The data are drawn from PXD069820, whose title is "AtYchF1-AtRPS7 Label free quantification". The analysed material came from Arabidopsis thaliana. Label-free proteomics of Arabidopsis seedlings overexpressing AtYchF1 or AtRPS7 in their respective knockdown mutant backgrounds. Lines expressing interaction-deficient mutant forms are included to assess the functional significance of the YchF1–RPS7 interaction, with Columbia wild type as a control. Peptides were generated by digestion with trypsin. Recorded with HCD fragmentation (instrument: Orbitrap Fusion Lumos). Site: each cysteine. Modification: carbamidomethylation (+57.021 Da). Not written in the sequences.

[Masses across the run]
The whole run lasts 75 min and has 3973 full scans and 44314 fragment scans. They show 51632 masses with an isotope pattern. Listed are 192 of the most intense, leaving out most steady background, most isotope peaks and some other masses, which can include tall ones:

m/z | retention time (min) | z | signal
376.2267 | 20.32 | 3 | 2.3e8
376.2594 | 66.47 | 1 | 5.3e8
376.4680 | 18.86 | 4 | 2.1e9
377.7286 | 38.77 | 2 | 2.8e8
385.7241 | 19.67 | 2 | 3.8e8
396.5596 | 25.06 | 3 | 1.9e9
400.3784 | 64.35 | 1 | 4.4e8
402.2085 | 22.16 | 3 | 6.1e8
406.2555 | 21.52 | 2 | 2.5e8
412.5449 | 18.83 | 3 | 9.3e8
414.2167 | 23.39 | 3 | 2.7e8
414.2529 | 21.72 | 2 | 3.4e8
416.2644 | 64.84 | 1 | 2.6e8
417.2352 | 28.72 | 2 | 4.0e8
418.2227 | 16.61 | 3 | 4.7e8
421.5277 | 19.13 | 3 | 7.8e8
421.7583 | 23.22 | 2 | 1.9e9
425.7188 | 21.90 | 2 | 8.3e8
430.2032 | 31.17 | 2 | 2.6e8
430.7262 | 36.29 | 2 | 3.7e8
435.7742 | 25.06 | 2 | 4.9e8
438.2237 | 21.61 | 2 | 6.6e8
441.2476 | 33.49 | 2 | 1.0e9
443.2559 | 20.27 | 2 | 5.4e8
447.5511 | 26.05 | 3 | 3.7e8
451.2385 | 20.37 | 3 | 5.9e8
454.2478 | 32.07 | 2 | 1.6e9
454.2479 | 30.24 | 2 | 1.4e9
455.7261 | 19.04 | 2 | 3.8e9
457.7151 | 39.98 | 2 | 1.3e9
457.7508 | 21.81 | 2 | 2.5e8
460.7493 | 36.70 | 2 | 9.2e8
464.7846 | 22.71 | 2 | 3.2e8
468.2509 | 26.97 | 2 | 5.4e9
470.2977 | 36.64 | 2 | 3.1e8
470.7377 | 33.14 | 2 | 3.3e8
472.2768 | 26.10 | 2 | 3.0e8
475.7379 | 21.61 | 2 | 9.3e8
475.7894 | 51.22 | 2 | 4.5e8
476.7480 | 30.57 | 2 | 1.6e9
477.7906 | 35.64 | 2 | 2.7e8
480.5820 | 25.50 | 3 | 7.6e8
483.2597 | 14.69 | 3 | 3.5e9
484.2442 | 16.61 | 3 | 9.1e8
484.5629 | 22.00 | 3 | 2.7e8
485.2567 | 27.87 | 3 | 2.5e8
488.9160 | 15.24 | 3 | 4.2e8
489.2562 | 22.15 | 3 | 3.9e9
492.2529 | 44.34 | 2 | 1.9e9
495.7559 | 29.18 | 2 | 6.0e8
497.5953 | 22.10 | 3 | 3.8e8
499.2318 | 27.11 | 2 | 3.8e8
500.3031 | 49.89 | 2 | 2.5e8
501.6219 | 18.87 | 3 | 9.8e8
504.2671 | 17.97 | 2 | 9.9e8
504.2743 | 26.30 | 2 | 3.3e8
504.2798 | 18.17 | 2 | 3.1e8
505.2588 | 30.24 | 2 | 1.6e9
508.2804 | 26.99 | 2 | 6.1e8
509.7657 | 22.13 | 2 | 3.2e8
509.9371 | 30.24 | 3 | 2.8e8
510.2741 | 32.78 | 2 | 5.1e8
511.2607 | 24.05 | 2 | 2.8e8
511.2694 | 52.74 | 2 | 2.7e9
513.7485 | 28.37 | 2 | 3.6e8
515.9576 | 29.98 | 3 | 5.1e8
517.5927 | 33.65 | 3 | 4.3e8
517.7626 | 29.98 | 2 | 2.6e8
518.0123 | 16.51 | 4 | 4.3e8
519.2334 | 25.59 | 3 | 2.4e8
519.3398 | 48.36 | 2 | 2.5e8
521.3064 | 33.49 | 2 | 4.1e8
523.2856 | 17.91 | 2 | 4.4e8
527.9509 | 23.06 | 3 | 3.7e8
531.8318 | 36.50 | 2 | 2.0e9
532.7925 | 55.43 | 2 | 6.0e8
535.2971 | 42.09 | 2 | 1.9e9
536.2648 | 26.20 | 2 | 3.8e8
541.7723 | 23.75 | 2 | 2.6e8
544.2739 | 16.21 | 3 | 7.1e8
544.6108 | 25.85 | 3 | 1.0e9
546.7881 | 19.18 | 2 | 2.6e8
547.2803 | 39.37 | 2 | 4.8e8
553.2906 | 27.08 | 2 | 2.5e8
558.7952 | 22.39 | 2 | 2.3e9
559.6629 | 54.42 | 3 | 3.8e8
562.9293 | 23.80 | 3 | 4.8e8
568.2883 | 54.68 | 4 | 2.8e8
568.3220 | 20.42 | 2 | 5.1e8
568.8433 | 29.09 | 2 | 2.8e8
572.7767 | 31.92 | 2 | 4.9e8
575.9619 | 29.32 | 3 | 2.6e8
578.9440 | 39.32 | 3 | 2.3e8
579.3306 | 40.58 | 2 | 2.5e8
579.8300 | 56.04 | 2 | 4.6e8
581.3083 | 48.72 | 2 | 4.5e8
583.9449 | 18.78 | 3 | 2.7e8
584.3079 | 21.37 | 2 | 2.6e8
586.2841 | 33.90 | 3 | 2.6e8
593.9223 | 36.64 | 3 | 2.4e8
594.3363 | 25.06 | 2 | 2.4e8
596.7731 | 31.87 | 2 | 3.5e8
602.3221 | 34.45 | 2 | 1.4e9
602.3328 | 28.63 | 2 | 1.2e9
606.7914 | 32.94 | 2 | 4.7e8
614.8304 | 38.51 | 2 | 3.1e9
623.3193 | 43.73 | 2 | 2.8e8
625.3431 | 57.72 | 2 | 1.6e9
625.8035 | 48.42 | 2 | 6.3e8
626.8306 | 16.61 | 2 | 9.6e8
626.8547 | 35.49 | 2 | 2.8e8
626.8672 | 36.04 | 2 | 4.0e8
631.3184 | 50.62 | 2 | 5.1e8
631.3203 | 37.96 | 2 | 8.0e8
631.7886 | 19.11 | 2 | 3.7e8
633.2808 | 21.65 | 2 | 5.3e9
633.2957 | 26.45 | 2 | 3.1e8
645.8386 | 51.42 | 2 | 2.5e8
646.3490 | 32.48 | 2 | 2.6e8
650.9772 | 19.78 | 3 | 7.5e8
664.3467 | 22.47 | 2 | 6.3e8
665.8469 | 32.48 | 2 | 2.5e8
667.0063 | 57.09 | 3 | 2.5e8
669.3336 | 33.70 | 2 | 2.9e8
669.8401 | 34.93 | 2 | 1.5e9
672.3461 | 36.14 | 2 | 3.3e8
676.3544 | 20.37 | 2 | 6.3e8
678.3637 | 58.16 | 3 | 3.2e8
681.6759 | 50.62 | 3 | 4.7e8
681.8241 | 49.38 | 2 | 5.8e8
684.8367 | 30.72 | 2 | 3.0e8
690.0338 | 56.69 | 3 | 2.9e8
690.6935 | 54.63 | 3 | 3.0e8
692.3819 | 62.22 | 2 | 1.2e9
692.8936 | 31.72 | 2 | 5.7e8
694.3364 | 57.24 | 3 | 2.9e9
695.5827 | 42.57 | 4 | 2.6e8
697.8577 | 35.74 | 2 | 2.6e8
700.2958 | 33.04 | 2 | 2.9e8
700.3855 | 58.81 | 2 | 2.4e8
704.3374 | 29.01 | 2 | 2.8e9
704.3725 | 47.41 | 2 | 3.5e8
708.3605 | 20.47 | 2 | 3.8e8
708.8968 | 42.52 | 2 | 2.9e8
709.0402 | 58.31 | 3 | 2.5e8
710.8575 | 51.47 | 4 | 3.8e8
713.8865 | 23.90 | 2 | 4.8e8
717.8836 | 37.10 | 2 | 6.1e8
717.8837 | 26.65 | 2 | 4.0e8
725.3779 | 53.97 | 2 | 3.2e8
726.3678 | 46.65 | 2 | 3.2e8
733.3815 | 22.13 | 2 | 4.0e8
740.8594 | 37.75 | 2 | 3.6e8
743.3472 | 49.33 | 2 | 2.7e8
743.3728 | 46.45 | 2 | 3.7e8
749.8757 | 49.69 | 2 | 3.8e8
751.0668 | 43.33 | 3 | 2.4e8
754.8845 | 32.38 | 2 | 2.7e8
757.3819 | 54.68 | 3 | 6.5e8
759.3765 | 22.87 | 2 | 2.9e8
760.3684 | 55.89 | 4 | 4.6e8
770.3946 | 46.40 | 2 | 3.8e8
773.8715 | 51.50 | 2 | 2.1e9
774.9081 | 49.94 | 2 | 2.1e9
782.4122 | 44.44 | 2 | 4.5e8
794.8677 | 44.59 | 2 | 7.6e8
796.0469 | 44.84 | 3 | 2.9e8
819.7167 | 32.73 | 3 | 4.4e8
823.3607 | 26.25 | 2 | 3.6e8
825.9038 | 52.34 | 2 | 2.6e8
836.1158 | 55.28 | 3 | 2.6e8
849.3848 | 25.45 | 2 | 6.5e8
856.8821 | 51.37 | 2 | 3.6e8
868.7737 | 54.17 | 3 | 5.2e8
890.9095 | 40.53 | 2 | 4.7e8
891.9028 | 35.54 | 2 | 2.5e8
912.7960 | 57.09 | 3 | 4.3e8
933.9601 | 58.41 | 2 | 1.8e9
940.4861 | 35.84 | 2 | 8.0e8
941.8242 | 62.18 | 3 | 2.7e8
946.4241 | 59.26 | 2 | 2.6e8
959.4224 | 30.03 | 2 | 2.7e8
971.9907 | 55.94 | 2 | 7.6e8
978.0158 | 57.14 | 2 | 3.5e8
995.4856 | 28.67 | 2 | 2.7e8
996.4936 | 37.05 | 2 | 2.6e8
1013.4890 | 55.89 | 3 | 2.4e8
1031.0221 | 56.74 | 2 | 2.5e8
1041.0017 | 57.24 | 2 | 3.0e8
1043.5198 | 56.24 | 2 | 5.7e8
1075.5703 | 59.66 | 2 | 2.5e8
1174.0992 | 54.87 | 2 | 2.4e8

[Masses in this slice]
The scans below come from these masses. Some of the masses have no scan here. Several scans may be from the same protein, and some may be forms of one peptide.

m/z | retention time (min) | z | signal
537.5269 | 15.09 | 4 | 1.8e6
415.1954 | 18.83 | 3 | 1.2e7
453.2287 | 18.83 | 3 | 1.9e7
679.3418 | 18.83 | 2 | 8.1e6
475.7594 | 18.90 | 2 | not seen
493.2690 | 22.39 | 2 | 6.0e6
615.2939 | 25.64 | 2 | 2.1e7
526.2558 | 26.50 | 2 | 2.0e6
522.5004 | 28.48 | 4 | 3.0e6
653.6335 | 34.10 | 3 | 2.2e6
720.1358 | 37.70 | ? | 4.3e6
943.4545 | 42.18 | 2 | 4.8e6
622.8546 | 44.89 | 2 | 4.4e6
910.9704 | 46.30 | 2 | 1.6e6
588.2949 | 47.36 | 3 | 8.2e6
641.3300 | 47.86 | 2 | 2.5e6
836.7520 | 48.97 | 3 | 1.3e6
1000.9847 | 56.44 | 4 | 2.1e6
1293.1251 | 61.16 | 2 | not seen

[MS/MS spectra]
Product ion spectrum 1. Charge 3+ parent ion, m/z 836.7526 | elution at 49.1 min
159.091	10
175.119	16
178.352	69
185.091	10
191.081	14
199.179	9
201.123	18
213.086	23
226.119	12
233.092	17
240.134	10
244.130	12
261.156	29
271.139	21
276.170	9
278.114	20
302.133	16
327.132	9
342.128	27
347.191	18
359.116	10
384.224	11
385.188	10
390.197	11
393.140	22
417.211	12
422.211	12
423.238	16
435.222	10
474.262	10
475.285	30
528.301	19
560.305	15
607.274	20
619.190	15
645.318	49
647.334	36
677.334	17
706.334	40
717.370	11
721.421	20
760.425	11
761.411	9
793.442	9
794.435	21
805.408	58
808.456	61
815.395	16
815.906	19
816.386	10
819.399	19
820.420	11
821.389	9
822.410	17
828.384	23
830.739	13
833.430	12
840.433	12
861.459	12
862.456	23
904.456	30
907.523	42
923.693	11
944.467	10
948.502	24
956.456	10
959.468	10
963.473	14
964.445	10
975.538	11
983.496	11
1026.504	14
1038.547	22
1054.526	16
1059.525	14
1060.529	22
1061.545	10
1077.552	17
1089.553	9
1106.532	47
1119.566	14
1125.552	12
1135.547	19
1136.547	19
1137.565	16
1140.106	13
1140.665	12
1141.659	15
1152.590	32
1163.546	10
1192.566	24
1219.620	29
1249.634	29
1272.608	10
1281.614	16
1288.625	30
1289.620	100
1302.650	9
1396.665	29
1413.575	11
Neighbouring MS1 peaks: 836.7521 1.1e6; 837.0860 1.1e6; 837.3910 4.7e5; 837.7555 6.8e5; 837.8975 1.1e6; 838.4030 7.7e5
What each peak is: b_2-H2O (240.134) | int(SDV) (302.133) | int(PDE) (342.128) | y_3 (347.191) | y_5 (560.305) | b_5 (607.274) | y_12++ (645.318) | y_6 (647.334) | b_6 (706.334) | y_7 (760.425) | b_7 (805.408) | b_15-H2O++ (815.395) | prec-H2O+++ (830.739) | y_8 (861.459) | y_9 (948.502) | y_10-H2O (1059.525) | y_10-NH3 (1060.529) | y_10 (1077.552) | b_10 (1106.532) | y_11 (1192.566) | b_11 (1219.620) | y_12-NH3 (1272.608) | y_12 (1289.620)
Assignment: KEFSDVVVSDLPDESTLSNVAEK
Est. probability: 0.99
Other possibilities: nothing close
Source protein: Uncharacterized protein At2g41950/T6D20.6 (At2g41950/T6D20.6, Q84WX6)
Probably co-isolated: YNDENMVSFVTLNK, charge 2, m/z 837.40; its peaks: y_2 (261.156) | b_2 (278.114) | b_3 (393.140) | y_4 (475.285) | y_6 (721.421) | y_7 (808.456) | y_8 (907.523)

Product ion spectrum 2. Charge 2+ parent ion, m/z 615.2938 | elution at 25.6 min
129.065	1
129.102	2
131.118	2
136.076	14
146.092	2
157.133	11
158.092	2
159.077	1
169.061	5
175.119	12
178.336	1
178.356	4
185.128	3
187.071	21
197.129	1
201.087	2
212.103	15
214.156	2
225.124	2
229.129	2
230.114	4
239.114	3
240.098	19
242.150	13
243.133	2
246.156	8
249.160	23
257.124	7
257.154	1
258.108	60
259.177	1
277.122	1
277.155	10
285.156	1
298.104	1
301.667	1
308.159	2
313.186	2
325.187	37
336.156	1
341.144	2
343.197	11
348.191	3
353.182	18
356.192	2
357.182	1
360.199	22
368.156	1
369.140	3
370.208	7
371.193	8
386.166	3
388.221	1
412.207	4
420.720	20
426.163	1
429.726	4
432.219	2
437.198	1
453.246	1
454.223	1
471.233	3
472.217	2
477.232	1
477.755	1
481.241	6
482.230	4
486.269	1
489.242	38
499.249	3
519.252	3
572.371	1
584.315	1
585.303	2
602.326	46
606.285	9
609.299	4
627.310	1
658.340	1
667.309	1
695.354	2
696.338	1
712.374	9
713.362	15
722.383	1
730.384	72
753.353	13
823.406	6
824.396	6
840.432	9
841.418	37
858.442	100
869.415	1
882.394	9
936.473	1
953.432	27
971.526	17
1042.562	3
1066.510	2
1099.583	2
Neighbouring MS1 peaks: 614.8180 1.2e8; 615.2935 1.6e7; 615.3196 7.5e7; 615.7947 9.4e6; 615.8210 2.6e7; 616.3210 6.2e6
What each peak is: imm. Y (136.076) | y_1-NH3 (158.092) | y_1 (175.119) | a_2 (249.160) | b_2 (277.155) | b_3 (348.191) | y_4 (432.219) | b_4 (477.232) | y_5 (519.252) | y_6 (606.285) | y_7 (753.353) | y_8 (882.394) | y_9 (953.432) | y_10 (1066.510)
Assignment: YLAEFSSGAER
Est. probability: 0.85
Other possibilities: nothing close
Source protein: 14-3-3-like protein GF14 epsilon (GRF10, P48347)
Probably co-isolated: EGAIQQLENAR, charge 2, m/z 614.82; its peaks: b_2 (187.071) | y_2 (246.156) | b_3 (258.108) | y_3 (360.199) | b_4 (371.193) | y_4 (489.242) | b_5 (499.249) | y_5 (602.326) | b_6 (627.310) | y_6 (730.384) | y_7 (858.442) | y_8 (971.526) | y_9 (1042.562) | y_10 (1099.583)

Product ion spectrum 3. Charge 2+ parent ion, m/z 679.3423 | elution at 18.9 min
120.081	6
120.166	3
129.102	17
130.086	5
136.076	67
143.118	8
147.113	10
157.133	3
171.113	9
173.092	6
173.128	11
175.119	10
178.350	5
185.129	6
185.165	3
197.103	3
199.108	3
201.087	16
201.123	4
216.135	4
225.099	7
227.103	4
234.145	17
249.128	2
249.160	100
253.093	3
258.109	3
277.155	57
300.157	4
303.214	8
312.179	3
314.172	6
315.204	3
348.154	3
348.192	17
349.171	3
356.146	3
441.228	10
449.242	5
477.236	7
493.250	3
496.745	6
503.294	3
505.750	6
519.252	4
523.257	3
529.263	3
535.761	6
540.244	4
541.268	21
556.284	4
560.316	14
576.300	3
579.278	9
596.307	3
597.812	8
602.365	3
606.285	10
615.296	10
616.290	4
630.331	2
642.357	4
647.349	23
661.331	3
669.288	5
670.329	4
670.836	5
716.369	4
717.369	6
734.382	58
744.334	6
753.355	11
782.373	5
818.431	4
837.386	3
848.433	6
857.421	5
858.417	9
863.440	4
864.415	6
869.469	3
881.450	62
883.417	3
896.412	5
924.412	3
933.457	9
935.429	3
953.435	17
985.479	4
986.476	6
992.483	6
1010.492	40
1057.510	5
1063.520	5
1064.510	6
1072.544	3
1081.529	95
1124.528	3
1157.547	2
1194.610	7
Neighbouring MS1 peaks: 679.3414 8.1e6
Compared with scan 2, the neutral mass is about 128.10 Da heavier. The peaks in common include scan 2's b_2, b_3 and b_4. Shifted by that mass: that scan's y_1 to 303.214 (y_2 here), y_4 to 560.316 (y_5 here), y_5 to 647.349 (y_6 here), y_6 to 734.382 (y_7 here), y_7 to 881.450 (y_8 here).
What each peak is: imm. F (120.081) | y_1-H2O (129.102) | y_1-NH3 (130.086) | imm. Y (136.076) | y_1 (147.113) | int(LA-CO) (157.133) | int(AE-CO) (173.092) | int(LA) (185.129) | int(AE) (201.087) | a_2 (249.160) | int(GAE) (258.109) | b_2 (277.155) | y_2 (303.214) | int(LAE) (314.172) | int(AEF) (348.154) | b_3 (348.192) | y_8++ (441.228) | a_4 (449.242) | b_4 (477.236) | y_9-H2O++ (496.745) | y_4 (503.294) | y_9++ (505.750) | y_10++ (541.268) | y_5 (560.316) | y_11++ (597.812) | b_11++ (606.285) | y_6 (647.349) | y_7-H2O (716.369) | y_7 (734.382) | b_8-H2O (837.386) | y_8-H2O (863.440) | y_8-NH3 (864.415) | y_8 (881.450) | y_9-H2O (992.483) | y_9 (1010.492) | y_10-H2O (1063.520) | y_10-NH3 (1064.510) | y_10 (1081.529) | y_11 (1194.610)
Assignment: YLAEFSSGAERK
Est. probability: 0.99
Other possibilities: nothing close
Source protein: 14-3-3-like protein GF14 epsilon (GRF10, P48347)

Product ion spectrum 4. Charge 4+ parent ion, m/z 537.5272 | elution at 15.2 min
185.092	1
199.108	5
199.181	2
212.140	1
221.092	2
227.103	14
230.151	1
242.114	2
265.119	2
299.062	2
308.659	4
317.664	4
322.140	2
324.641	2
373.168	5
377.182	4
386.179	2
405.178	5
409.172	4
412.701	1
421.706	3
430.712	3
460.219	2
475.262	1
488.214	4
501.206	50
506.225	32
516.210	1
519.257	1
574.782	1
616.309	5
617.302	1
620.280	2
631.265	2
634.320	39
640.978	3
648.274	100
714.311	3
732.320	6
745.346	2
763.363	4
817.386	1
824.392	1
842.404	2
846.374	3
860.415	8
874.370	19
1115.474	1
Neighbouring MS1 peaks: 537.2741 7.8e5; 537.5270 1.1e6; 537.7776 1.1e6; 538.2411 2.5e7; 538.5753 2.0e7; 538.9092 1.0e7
What each peak is: a_2 (199.181) | y_17+++ (640.978) | y_14++ (817.386)
Assignment: ILSSIEQKEESKGNDENVK
Est. probability: 0.60
Other possibilities: nothing close
Source protein: 14-3-3-like protein GF14 epsilon (GRF10, P48347), if the peptide is right

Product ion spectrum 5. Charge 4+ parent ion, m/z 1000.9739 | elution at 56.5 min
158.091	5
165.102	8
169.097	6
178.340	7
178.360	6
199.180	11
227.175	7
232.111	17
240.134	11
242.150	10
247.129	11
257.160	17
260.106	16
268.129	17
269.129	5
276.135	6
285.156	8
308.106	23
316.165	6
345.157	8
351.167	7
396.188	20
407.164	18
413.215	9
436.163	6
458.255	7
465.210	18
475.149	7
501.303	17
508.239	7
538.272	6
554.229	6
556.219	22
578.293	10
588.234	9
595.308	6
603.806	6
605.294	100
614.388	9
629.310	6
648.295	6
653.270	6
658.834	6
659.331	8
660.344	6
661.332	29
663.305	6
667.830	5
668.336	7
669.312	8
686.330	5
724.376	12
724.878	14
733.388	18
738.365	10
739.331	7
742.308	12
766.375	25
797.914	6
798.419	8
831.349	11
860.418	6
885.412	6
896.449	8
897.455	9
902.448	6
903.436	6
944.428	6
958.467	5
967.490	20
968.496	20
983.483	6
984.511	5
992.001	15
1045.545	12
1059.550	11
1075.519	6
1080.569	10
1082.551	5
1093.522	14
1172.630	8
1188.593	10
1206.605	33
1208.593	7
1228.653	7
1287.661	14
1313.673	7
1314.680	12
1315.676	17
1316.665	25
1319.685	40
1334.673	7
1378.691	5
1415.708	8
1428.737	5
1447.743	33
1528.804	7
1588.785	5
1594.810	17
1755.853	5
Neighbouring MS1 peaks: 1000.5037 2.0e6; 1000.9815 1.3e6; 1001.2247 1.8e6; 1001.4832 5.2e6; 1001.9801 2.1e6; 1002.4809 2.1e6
What each peak is: nothing assigned
Assignment: none found

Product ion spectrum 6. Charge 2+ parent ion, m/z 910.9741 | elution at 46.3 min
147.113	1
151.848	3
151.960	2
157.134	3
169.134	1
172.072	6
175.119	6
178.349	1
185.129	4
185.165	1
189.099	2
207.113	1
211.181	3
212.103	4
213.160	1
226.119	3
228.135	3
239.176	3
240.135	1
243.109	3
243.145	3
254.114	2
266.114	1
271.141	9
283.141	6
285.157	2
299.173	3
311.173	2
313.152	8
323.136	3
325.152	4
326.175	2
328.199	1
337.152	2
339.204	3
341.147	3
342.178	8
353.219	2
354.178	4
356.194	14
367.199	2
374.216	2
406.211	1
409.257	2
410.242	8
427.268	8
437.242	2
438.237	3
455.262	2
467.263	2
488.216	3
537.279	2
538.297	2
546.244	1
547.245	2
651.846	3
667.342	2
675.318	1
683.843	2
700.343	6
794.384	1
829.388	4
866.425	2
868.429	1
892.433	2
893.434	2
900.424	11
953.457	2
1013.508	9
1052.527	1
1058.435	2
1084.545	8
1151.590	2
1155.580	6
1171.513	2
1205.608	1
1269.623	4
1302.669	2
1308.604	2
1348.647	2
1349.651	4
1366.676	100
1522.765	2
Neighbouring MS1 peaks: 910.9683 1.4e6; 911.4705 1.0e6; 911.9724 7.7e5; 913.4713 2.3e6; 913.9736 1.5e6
What each peak is: a_2 (157.134) | int(NG) (172.072) | y_1 (175.119) | b_2 (185.129) | int(PN) (212.103) | int(LN) (228.135) | int(NGV) (271.141) | int(PNA) (283.141) | int(LNG) (285.157) | b_3 (299.173) | int(VPN) (311.173) | a_4 (328.199) | int(PNAA) (354.178) | b_4 (356.194) | y_3 (374.216) | a_5 (427.268) | b_5-NH3 (438.237) | b_5 (455.262) | int(PNAAL) (467.263) | y_4 (537.279) | int(PNAALA) (538.297) | y_12++ (683.843) | y_5 (700.343) | y_6 (829.388) | y_7 (900.424) | y_8 (1013.508) | y_9 (1084.545) | y_10 (1155.580) | y_11 (1269.623) | y_12-NH3 (1349.651) | y_12 (1366.676) | y_14 (1522.765)
Assignment: ALNGVPNAALAEYYAQR
Est. probability: 0.90
Other possibilities: nothing close
Source protein: 12-oxophytodienoate reductase 3 (OPR3, Q9FUP0)

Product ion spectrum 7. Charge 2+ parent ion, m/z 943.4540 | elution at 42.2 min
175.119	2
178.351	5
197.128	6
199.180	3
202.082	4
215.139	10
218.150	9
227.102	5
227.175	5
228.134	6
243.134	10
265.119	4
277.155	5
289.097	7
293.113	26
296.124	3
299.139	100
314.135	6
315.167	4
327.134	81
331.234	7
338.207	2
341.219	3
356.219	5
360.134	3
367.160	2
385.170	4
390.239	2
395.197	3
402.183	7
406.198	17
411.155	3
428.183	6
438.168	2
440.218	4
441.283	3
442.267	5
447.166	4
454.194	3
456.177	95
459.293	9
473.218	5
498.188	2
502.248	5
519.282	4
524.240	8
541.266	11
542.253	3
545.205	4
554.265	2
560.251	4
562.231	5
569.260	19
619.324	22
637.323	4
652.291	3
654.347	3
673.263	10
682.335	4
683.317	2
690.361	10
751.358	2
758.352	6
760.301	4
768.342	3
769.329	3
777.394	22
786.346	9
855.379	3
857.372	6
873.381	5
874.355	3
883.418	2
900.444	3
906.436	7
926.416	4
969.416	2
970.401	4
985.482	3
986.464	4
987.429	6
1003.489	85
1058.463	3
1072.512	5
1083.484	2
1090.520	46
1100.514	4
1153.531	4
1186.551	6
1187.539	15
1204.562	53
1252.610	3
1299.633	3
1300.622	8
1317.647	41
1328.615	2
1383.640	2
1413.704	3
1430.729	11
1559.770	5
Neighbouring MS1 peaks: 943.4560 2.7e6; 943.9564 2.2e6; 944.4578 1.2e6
What each peak is: int(IL-CO) (199.180) | int(NS) (202.082) | int(EI-CO) (215.139) | y_2 (218.150) | int(PE) (227.102) | int(IL) (227.175) | int(LN) (228.134) | int(EI) (243.134) | int(YE-CO) (265.119) | int(CQ) (289.097) | int(YE) (293.113) | int(SPE-H2O) (296.124) | a_2 (299.139) | int(SPE) (314.135) | int(LNS) (315.167) | b_2 (327.134) | y_3 (331.234) | int(EIL-H2O) (338.207) | int(ILN) (341.219) | int(EIL) (356.219) | int(ACQ) (360.134) | int(PESA) (385.170) | int(CQL) (402.183) | int(YEI) (406.198) | a_3 (428.183) | b_3-H2O (438.168) | y_4-H2O (441.283) | y_4-NH3 (442.267) | int(SACQ) (447.166) | b_3 (456.177) | y_4 (459.293) | int(ACQL) (473.218) | y_9++ (502.248) | int(YEIL) (519.282) | a_4 (541.266) | int(PESAC) (545.205) | b_4 (569.260) | y_5 (619.324) | int(PESACQ) (673.263) | y_6 (690.361) | y_7 (777.394) | b_7 (883.418) | y_8 (906.436) | y_9-H2O (985.482) | y_9-NH3 (986.464) | y_9 (1003.489) | y_10-H2O (1072.512) | y_10 (1090.520) | y_11-H2O (1186.551) | y_11-NH3 (1187.539) | y_11 (1204.562) | y_12-H2O (1299.633) | y_12-NH3 (1300.622) | y_12 (1317.647) | y_13-NH3 (1413.704) | y_13 (1430.729) | y_14 (1559.770)
Assignment: YYEILNSPESACQLAK
Est. probability: 0.99
Other possibilities: nothing close
Source protein: 14-3-3-like protein GF14 epsilon (GRF10, P48347)

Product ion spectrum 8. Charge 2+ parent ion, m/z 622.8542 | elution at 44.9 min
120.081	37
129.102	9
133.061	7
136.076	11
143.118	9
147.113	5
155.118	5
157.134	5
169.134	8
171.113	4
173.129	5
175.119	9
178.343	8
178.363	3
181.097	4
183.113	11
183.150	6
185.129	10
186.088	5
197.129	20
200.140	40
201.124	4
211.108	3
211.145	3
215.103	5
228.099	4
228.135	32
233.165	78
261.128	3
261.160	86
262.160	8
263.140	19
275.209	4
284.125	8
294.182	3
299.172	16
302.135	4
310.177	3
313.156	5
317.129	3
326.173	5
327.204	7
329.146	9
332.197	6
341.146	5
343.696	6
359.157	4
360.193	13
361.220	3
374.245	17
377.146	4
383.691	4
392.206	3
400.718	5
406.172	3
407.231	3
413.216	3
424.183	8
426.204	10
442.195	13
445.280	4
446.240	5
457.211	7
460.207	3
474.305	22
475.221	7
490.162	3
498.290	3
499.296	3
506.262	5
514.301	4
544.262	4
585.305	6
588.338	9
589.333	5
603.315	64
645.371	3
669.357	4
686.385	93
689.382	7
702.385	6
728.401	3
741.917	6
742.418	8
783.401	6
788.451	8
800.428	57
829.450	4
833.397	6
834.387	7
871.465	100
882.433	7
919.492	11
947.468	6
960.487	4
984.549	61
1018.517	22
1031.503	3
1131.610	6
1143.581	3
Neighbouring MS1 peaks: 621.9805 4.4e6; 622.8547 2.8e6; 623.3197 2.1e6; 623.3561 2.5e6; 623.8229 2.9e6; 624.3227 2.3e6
What each peak is: imm. F (120.081) | int(IA-CO) (157.134) | y_1 (175.119) | int(IA) (185.129) | int(AN) (186.088) | a_2 (233.165) | b_2 (261.160) | int(PDL) (326.173) | int(FIA) (332.197) | y_6++ (343.696) | y_3 (361.220) | b_3 (374.245) | y_7-NH3++ (392.206) | y_7++ (400.718) | b_4 (445.280) | int(FIAN) (446.240) | y_4 (474.305) | y_5 (589.333) | y_6-NH3 (669.357) | y_6 (686.385) | y_7-NH3 (783.401) | y_7 (800.428) | y_8 (871.465) | y_9 (984.549) | y_10 (1131.610)
Assignment: LFIANPDLVSR
Est. probability: 0.99
Other possibilities: nothing close
Source protein: 12-oxophytodienoate reductase 3 (OPR3, Q9FUP0)
Probably co-isolated: NIANMVPPFDK, charge 2, m/z 623.32; its peaks: y_1 (147.113) | b_2 (228.135) | b_3 (299.172) | b_4 (413.216) | y_4 (506.262) | y_5 (603.315) | y_6 (702.385) | y_8 (947.468)

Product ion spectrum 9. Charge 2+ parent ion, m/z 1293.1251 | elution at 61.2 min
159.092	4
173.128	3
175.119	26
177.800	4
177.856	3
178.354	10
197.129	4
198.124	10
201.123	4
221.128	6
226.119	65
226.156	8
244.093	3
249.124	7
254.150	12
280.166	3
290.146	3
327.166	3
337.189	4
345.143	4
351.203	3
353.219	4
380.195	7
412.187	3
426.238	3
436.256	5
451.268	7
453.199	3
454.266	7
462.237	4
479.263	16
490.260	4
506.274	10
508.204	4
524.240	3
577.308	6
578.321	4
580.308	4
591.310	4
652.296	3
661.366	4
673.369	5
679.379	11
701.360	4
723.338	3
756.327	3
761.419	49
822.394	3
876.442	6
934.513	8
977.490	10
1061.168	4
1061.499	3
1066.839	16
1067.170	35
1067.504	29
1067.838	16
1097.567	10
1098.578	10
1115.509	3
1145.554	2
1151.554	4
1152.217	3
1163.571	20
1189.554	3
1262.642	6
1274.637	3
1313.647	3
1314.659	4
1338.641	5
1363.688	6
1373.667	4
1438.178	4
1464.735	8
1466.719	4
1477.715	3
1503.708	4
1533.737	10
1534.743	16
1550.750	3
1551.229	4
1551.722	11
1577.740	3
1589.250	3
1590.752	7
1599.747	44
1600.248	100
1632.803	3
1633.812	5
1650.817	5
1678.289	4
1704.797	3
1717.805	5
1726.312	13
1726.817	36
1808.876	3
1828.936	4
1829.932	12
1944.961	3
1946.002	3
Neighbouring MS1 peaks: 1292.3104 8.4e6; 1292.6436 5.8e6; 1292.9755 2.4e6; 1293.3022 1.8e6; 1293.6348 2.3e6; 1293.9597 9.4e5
What each peak is: y_1 (175.119) | a_2 (221.128) | b_2 (249.124) | b_3 (412.187) | y_4 (506.274) | y_5 (577.308) | y_6-NH3 (673.369) | b_6 (756.327) | y_8 (934.513) | y_9 (1097.567) | y_9 isotope (1098.578) | y_11 (1313.647) | y_11 isotope (1314.659) | y_13 (1533.737) | y_13 isotope (1534.743) | y_14 (1632.803) | y_14 isotope (1633.812) | y_16 (1828.936) | y_16 isotope (1829.932)
Assignment: TFYTQDPVVGYTDYPFLAPFSR at M+1
Est. probability: 0.70
Other possibilities: nothing close
Source protein: 12-oxophytodienoate reductase 3 (OPR3, Q9FUP0), if the peptide is right

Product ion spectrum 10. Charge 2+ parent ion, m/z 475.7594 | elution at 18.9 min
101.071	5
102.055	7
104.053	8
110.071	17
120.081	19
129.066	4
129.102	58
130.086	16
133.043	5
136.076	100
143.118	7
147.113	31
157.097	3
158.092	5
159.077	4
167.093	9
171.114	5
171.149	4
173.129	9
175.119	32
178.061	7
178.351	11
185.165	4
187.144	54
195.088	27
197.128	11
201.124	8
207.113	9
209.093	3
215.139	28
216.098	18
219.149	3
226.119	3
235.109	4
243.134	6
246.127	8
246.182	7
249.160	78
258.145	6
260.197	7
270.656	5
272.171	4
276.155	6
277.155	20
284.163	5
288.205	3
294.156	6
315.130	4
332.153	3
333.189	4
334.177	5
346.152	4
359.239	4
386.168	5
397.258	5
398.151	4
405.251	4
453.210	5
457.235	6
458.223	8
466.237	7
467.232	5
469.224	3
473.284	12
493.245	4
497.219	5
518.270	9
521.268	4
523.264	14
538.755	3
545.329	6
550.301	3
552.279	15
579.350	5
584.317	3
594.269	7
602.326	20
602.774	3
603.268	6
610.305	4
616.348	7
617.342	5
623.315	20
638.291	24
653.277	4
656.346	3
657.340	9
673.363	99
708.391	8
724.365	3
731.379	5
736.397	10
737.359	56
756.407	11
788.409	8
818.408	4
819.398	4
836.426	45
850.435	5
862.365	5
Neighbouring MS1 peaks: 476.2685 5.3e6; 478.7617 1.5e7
What each peak is: imm. E (102.055) | imm. Y (136.076) | y_1-NH3 (158.092) | y_1 (175.119) | a_2 (249.160) | b_2 (277.155) | y_2 (288.205) | int(AEN) (315.130) | y_3 (359.239) | int(AENA) (386.168) | y_4 (473.284) | y_5-H2O (584.317) | y_5 (602.326) | y_6 (673.363) | y_7-NH3 (819.398) | y_7 (836.426)
Assignment: IYAENAIR at M+1
Est. probability: 0.90
Other possibilities: YLGVNASAR - 0.05
The fragments do not clearly separate these candidates.
Source protein: ESCRT-related protein CHMP1B (CHMP1B, Q9SSM4) (or a close relative)

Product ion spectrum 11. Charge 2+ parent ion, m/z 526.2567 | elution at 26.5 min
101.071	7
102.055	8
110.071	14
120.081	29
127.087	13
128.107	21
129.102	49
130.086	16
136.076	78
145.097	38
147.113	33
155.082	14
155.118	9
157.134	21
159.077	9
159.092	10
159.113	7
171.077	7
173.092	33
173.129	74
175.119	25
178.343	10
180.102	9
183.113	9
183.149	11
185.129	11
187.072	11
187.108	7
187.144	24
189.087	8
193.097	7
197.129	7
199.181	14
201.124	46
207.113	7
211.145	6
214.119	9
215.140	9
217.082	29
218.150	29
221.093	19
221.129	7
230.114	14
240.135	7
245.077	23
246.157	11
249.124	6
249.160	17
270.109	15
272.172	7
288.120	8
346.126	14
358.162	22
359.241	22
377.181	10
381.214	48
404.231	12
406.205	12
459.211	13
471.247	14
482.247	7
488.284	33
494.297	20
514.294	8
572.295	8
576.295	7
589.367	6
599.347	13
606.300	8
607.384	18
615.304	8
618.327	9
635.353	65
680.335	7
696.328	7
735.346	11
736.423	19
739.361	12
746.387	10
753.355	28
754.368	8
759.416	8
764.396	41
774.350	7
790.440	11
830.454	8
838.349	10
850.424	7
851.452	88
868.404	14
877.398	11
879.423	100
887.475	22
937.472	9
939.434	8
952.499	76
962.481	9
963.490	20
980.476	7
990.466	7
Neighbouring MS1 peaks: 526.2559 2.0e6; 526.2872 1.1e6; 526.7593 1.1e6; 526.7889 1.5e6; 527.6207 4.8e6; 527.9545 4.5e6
What each peak is: imm. E (102.055) | imm. F (120.081) | a_2 (145.097) | b_2-H2O (155.082) | b_2 (173.092) | y_1 (175.119) | y_2 (246.157) | b_3-H2O (270.109) | b_3 (288.120) | int(TDE) (346.126) | y_3 (359.241) | y_4 (488.284) | y_5-NH3 (618.327) | y_5 (635.353) | y_6-H2O (746.387) | y_6 (764.396) | b_8 (877.398) | y_7 (879.423) | y_8 (980.476)
Assignment: ATDEFELAR
Est. probability: 0.99
Other possibilities: nothing close
Source protein: Cysteine desulfurase 1, chloroplastic (NFS2, Q93WX6)

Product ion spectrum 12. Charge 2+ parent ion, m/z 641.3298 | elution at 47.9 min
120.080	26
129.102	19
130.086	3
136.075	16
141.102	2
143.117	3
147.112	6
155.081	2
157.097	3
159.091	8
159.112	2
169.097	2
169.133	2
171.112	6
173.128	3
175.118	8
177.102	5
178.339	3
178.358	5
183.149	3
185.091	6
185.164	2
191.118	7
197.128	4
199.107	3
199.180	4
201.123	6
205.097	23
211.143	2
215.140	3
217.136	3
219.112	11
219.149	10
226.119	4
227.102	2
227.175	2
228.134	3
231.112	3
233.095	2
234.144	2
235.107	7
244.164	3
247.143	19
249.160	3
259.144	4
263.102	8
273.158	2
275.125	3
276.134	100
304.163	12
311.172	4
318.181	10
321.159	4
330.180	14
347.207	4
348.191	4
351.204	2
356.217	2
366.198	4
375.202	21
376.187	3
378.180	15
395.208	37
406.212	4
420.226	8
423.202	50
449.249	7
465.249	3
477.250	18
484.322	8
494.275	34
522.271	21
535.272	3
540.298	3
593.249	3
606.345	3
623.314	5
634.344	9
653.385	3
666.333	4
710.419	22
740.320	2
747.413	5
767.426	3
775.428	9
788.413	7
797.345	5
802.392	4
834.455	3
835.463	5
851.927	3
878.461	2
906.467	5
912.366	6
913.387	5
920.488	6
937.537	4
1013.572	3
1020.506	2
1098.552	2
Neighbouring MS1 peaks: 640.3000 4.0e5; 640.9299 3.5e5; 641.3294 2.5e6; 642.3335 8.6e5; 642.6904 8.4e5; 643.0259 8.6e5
What each peak is: imm. F (120.080) | a_2 (143.117) | b_2 (171.112) | y_1 (175.118) | y_2 (304.163) | y_3 (375.202) | b_5 (484.322) | y_4 (522.271)
Assignment: IGLSLM(+15.99)EFAER
Est. probability: 0.45
Other possibilities: nothing close
Source protein: hypothetical protein (At4g23530, A0A178V5E1), if the peptide is right

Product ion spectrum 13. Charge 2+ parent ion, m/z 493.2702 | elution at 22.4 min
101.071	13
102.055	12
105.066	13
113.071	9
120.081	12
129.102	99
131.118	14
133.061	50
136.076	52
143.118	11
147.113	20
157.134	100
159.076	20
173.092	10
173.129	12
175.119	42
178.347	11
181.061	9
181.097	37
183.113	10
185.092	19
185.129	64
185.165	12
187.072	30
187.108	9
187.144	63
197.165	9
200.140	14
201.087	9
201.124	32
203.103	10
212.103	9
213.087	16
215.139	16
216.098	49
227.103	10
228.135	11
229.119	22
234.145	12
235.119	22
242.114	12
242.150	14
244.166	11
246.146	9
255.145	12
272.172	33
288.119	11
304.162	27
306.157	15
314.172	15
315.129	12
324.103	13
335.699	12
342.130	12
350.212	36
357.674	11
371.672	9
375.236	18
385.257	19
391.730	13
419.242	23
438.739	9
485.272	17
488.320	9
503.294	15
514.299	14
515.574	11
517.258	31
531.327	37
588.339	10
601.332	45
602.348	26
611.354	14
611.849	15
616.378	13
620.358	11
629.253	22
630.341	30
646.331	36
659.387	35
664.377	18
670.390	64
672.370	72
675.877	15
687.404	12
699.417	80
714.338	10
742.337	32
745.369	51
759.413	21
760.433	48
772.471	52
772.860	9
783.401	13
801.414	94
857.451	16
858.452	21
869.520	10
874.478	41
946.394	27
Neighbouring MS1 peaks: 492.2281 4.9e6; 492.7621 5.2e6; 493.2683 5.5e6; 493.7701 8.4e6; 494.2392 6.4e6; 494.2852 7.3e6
What each peak is: imm. E (102.055) | a_2 (157.134) | y_1 (175.119) | b_2 (185.129) | y_2-NH3 (255.145) | y_2 (272.172) | int(EAS) (288.119) | b_3 (314.172) | y_3 (385.257) | y_4 (514.299) | y_5 (601.332) | y_6 (672.370) | y_7-H2O (783.401) | y_7 (801.414)
Assignment: ALEASEIPR
Est. probability: 0.99
Other possibilities: nothing close
Source protein: 12-oxophytodienoate reductase 3 (OPR3, Q9FUP0)

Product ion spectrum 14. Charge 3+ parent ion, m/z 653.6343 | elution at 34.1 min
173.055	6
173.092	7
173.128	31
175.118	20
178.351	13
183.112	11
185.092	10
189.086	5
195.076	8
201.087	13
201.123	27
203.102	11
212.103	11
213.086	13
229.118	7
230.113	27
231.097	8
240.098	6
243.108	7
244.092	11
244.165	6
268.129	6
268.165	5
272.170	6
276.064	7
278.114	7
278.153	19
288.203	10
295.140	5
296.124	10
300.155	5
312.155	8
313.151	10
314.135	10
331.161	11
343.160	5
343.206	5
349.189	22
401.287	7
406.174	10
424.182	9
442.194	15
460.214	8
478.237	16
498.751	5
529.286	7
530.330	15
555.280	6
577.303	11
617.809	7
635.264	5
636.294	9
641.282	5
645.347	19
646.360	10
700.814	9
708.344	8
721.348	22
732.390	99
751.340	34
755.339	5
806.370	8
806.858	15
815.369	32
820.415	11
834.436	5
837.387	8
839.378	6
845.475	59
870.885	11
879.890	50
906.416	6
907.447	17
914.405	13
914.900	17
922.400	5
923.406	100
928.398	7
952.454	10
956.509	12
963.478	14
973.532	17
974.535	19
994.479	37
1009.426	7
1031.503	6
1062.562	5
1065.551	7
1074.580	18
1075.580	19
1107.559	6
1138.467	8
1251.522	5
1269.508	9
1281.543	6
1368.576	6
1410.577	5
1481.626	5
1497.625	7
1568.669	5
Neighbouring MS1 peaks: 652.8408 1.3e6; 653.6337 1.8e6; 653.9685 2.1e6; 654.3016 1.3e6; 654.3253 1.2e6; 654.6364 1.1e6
What each peak is: a_2 (173.128) | b_2-H2O (183.112) | b_2 (201.123) | y_2 (278.153) | int(VEA) (300.155) | b_3-H2O (312.155) | y_3 (349.189) | y_4 (478.237) | y_5 (577.303) | y_10++ (636.294) | y_11++ (700.814) | y_6 (708.344) | y_12++ (751.340) | y_13-H2O++ (806.370) | y_13-NH3++ (806.858) | y_13++ (815.369) | y_7 (837.387) | y_14-H2O++ (870.885) | y_14++ (879.890) | y_15-H2O++ (914.405) | y_15-NH3++ (914.900) | y_15++ (923.406)
Assignment: LSEQTERYDEMVEAMK
Est. probability: 0.99
Other possibilities: nothing close
Source protein: 14-3-3-like protein GF14 epsilon (GRF10, P48347)
Probably co-isolated: ETTQLSDEILR, charge 2, m/z 652.84; its peaks: y_1 (175.118) | b_2 (231.097) | y_2 (288.203) | y_3 (401.287) | y_4 (530.330) | y_6 (732.390) | y_7 (845.475) | y_8 (973.532) | y_9 (1074.580)

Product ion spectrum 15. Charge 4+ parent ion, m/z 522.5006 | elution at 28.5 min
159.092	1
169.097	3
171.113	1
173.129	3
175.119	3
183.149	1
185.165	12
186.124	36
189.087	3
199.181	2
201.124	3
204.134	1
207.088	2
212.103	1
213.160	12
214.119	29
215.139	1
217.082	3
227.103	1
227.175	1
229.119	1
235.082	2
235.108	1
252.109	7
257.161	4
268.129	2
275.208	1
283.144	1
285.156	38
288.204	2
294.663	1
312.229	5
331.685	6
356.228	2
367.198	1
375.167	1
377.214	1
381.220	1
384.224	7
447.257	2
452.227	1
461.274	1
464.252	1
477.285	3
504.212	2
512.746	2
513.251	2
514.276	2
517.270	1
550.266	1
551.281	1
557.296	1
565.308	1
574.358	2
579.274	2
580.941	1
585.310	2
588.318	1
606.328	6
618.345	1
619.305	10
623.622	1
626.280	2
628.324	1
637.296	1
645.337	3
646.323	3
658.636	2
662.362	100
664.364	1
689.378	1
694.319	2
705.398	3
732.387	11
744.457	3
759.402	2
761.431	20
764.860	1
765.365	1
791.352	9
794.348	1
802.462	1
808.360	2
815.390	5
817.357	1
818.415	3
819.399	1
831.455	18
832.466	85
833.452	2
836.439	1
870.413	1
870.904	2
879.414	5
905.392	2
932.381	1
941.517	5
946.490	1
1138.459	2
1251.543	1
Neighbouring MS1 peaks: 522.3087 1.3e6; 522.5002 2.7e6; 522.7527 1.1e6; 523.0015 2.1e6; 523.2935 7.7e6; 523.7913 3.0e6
Against scan 14, the neutral mass is about 128.09 Da heavier. The peaks in common include scan 14's b_2. Moved by the same mass, divided by the ion's charge: that scan's y_3 to 477.285 (y_4 here), y_4 to 606.328 (y_5 here), y_5 to 705.398 (y_6 here), y_6 to 836.439 (y_7 here), y_11++ to 764.860 (y_12++ here).
What each peak is: a_2 (173.129) | b_2 (201.124) | y_2 (275.208) | y_5-H2O++ (294.663) | y_4 (477.285) | y_5-H2O (588.318) | y_5 (606.328) | b_10++ (626.280) | y_16+++ (658.636) | y_6 (705.398) | y_12++ (764.860) | y_12++ isotope (765.365) | y_13++ (815.390) | y_7 (836.439) | y_14-H2O++ (870.413) | y_14-NH3++ (870.904) | y_14++ (879.414) | b_10 (1251.543)
Assignment: LSEQTERYDEMVEAMKK
Est. probability: 0.90
Other possibilities: nothing close
Source protein: 14-3-3-like protein GF14 epsilon (GRF10, P48347)
Probably co-isolated: TDKPFGINGSM(+15.99)DLR, charge 3, m/z 522.92; its peaks: y_1 (175.119) | b_2 (217.082) | y_2 (288.204) | y_4 (550.266) | y_5 (637.296) | b_6 (646.323) | y_6 (694.319) | b_7 (759.402) | y_7 (808.360)

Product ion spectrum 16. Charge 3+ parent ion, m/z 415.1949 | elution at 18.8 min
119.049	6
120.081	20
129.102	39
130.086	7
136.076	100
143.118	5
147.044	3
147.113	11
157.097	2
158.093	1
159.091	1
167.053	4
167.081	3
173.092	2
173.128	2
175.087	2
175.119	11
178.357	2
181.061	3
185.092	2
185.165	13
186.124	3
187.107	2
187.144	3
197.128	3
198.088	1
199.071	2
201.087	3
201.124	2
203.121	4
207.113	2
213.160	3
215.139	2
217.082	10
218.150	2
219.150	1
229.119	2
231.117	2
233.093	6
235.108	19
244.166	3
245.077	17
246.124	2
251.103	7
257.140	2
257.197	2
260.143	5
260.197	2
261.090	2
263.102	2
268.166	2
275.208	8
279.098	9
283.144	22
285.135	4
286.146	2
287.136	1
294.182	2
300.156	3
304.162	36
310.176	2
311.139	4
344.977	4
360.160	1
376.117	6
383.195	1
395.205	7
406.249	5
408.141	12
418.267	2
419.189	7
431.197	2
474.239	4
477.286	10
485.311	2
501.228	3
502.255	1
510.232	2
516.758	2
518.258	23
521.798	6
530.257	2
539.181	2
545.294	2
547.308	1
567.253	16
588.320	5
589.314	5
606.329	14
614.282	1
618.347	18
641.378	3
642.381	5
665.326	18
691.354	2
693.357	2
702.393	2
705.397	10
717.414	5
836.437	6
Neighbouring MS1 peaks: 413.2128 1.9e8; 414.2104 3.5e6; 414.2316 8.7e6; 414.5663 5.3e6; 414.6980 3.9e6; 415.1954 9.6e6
Compared with scan 15, the neutral mass is about 843.41 Da lighter. Recurring here: scan 15's y_2, y_4, y_5, y_6 and y_7. Shifted by that mass: that scan's b_10 to 408.141 (b_3 here).
What each peak is: y_1-H2O (129.102) | y_1-NH3 (130.086) | imm. Y (136.076) | y_1 (147.113) | a_2 (251.103) | y_2-H2O (257.197) | b_2-H2O (261.090) | y_2 (275.208) | b_2 (279.098) | int(VEA) (300.156) | int(EMV) (360.160) | int(DEM) (376.117) | y_3 (406.249) | b_3 (408.141) | int(MVEA) (431.197) | y_8-H2O++ (474.239) | y_4 (477.286) | b_4 (539.181) | y_5-H2O (588.320) | y_5 (606.329) | y_6 (705.397) | y_7 (836.437)
Assignment: YDEMVEAMKK
Est. probability: 0.99
Other possibilities: nothing close
Source protein: 14-3-3-like protein GF14 epsilon (GRF10, P48347) (or a close relative)

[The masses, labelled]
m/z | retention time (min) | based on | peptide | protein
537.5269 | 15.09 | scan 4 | ILSSIEQKEESKGNDENVK (uncertain) | GRF10, if the peptide is right
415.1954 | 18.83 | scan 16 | YDEMVEAMKK | GRF10 (or a close relative)
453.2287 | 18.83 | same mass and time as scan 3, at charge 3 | YLAEFSSGAERK | GRF10
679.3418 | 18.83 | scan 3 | YLAEFSSGAERK | GRF10
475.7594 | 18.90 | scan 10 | IYAENAIR at M+1 | CHMP1B (or a close relative)
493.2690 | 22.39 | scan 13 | ALEASEIPR | OPR3
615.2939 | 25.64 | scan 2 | YLAEFSSGAER | GRF10
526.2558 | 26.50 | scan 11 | ATDEFELAR | NFS2
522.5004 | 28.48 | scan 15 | LSEQTERYDEMVEAMKK | GRF10
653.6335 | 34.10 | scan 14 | LSEQTERYDEMVEAMK | GRF10
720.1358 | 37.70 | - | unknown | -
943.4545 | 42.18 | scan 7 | YYEILNSPESACQLAK | GRF10
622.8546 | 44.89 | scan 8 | LFIANPDLVSR | OPR3
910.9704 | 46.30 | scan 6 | ALNGVPNAALAEYYAQR | OPR3
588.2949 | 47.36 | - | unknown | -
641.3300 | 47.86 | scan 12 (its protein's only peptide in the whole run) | IGLSLM(+15.99)EFAER (only a guess) | hypothetical protein (A0A178V5E1), if the peptide is right (rests on one peptide)
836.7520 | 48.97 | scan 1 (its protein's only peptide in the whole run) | KEFSDVVVSDLPDESTLSNVAEK | Uncharacterized protein At2g41950/T6D20.6 (Q84WX6) (rests on one peptide)
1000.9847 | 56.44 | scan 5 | unknown | -
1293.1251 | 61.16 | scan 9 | TFYTQDPVVGYTDYPFLAPFSR at M+1 (uncertain) | OPR3, if the peptide is right

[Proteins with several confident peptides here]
- Scans 2, 3, 7, 14, 15 and 16: 6 peptides of 14-3-3-like protein GF14 epsilon (GRF10, P48347). These scans cover residues 14-30, 132-143 and 182-197 of its 254 residues. 1 of the peptides could also come from a close relative. Scan 4 may belong here too.
- Scans 6, 8 and 13: 3 peptides of 12-oxophytodienoate reductase 3 (OPR3, Q9FUP0). These scans cover residues 37-53, 155-163 and 345-355 of its 391 residues. Scan 9 may belong here too.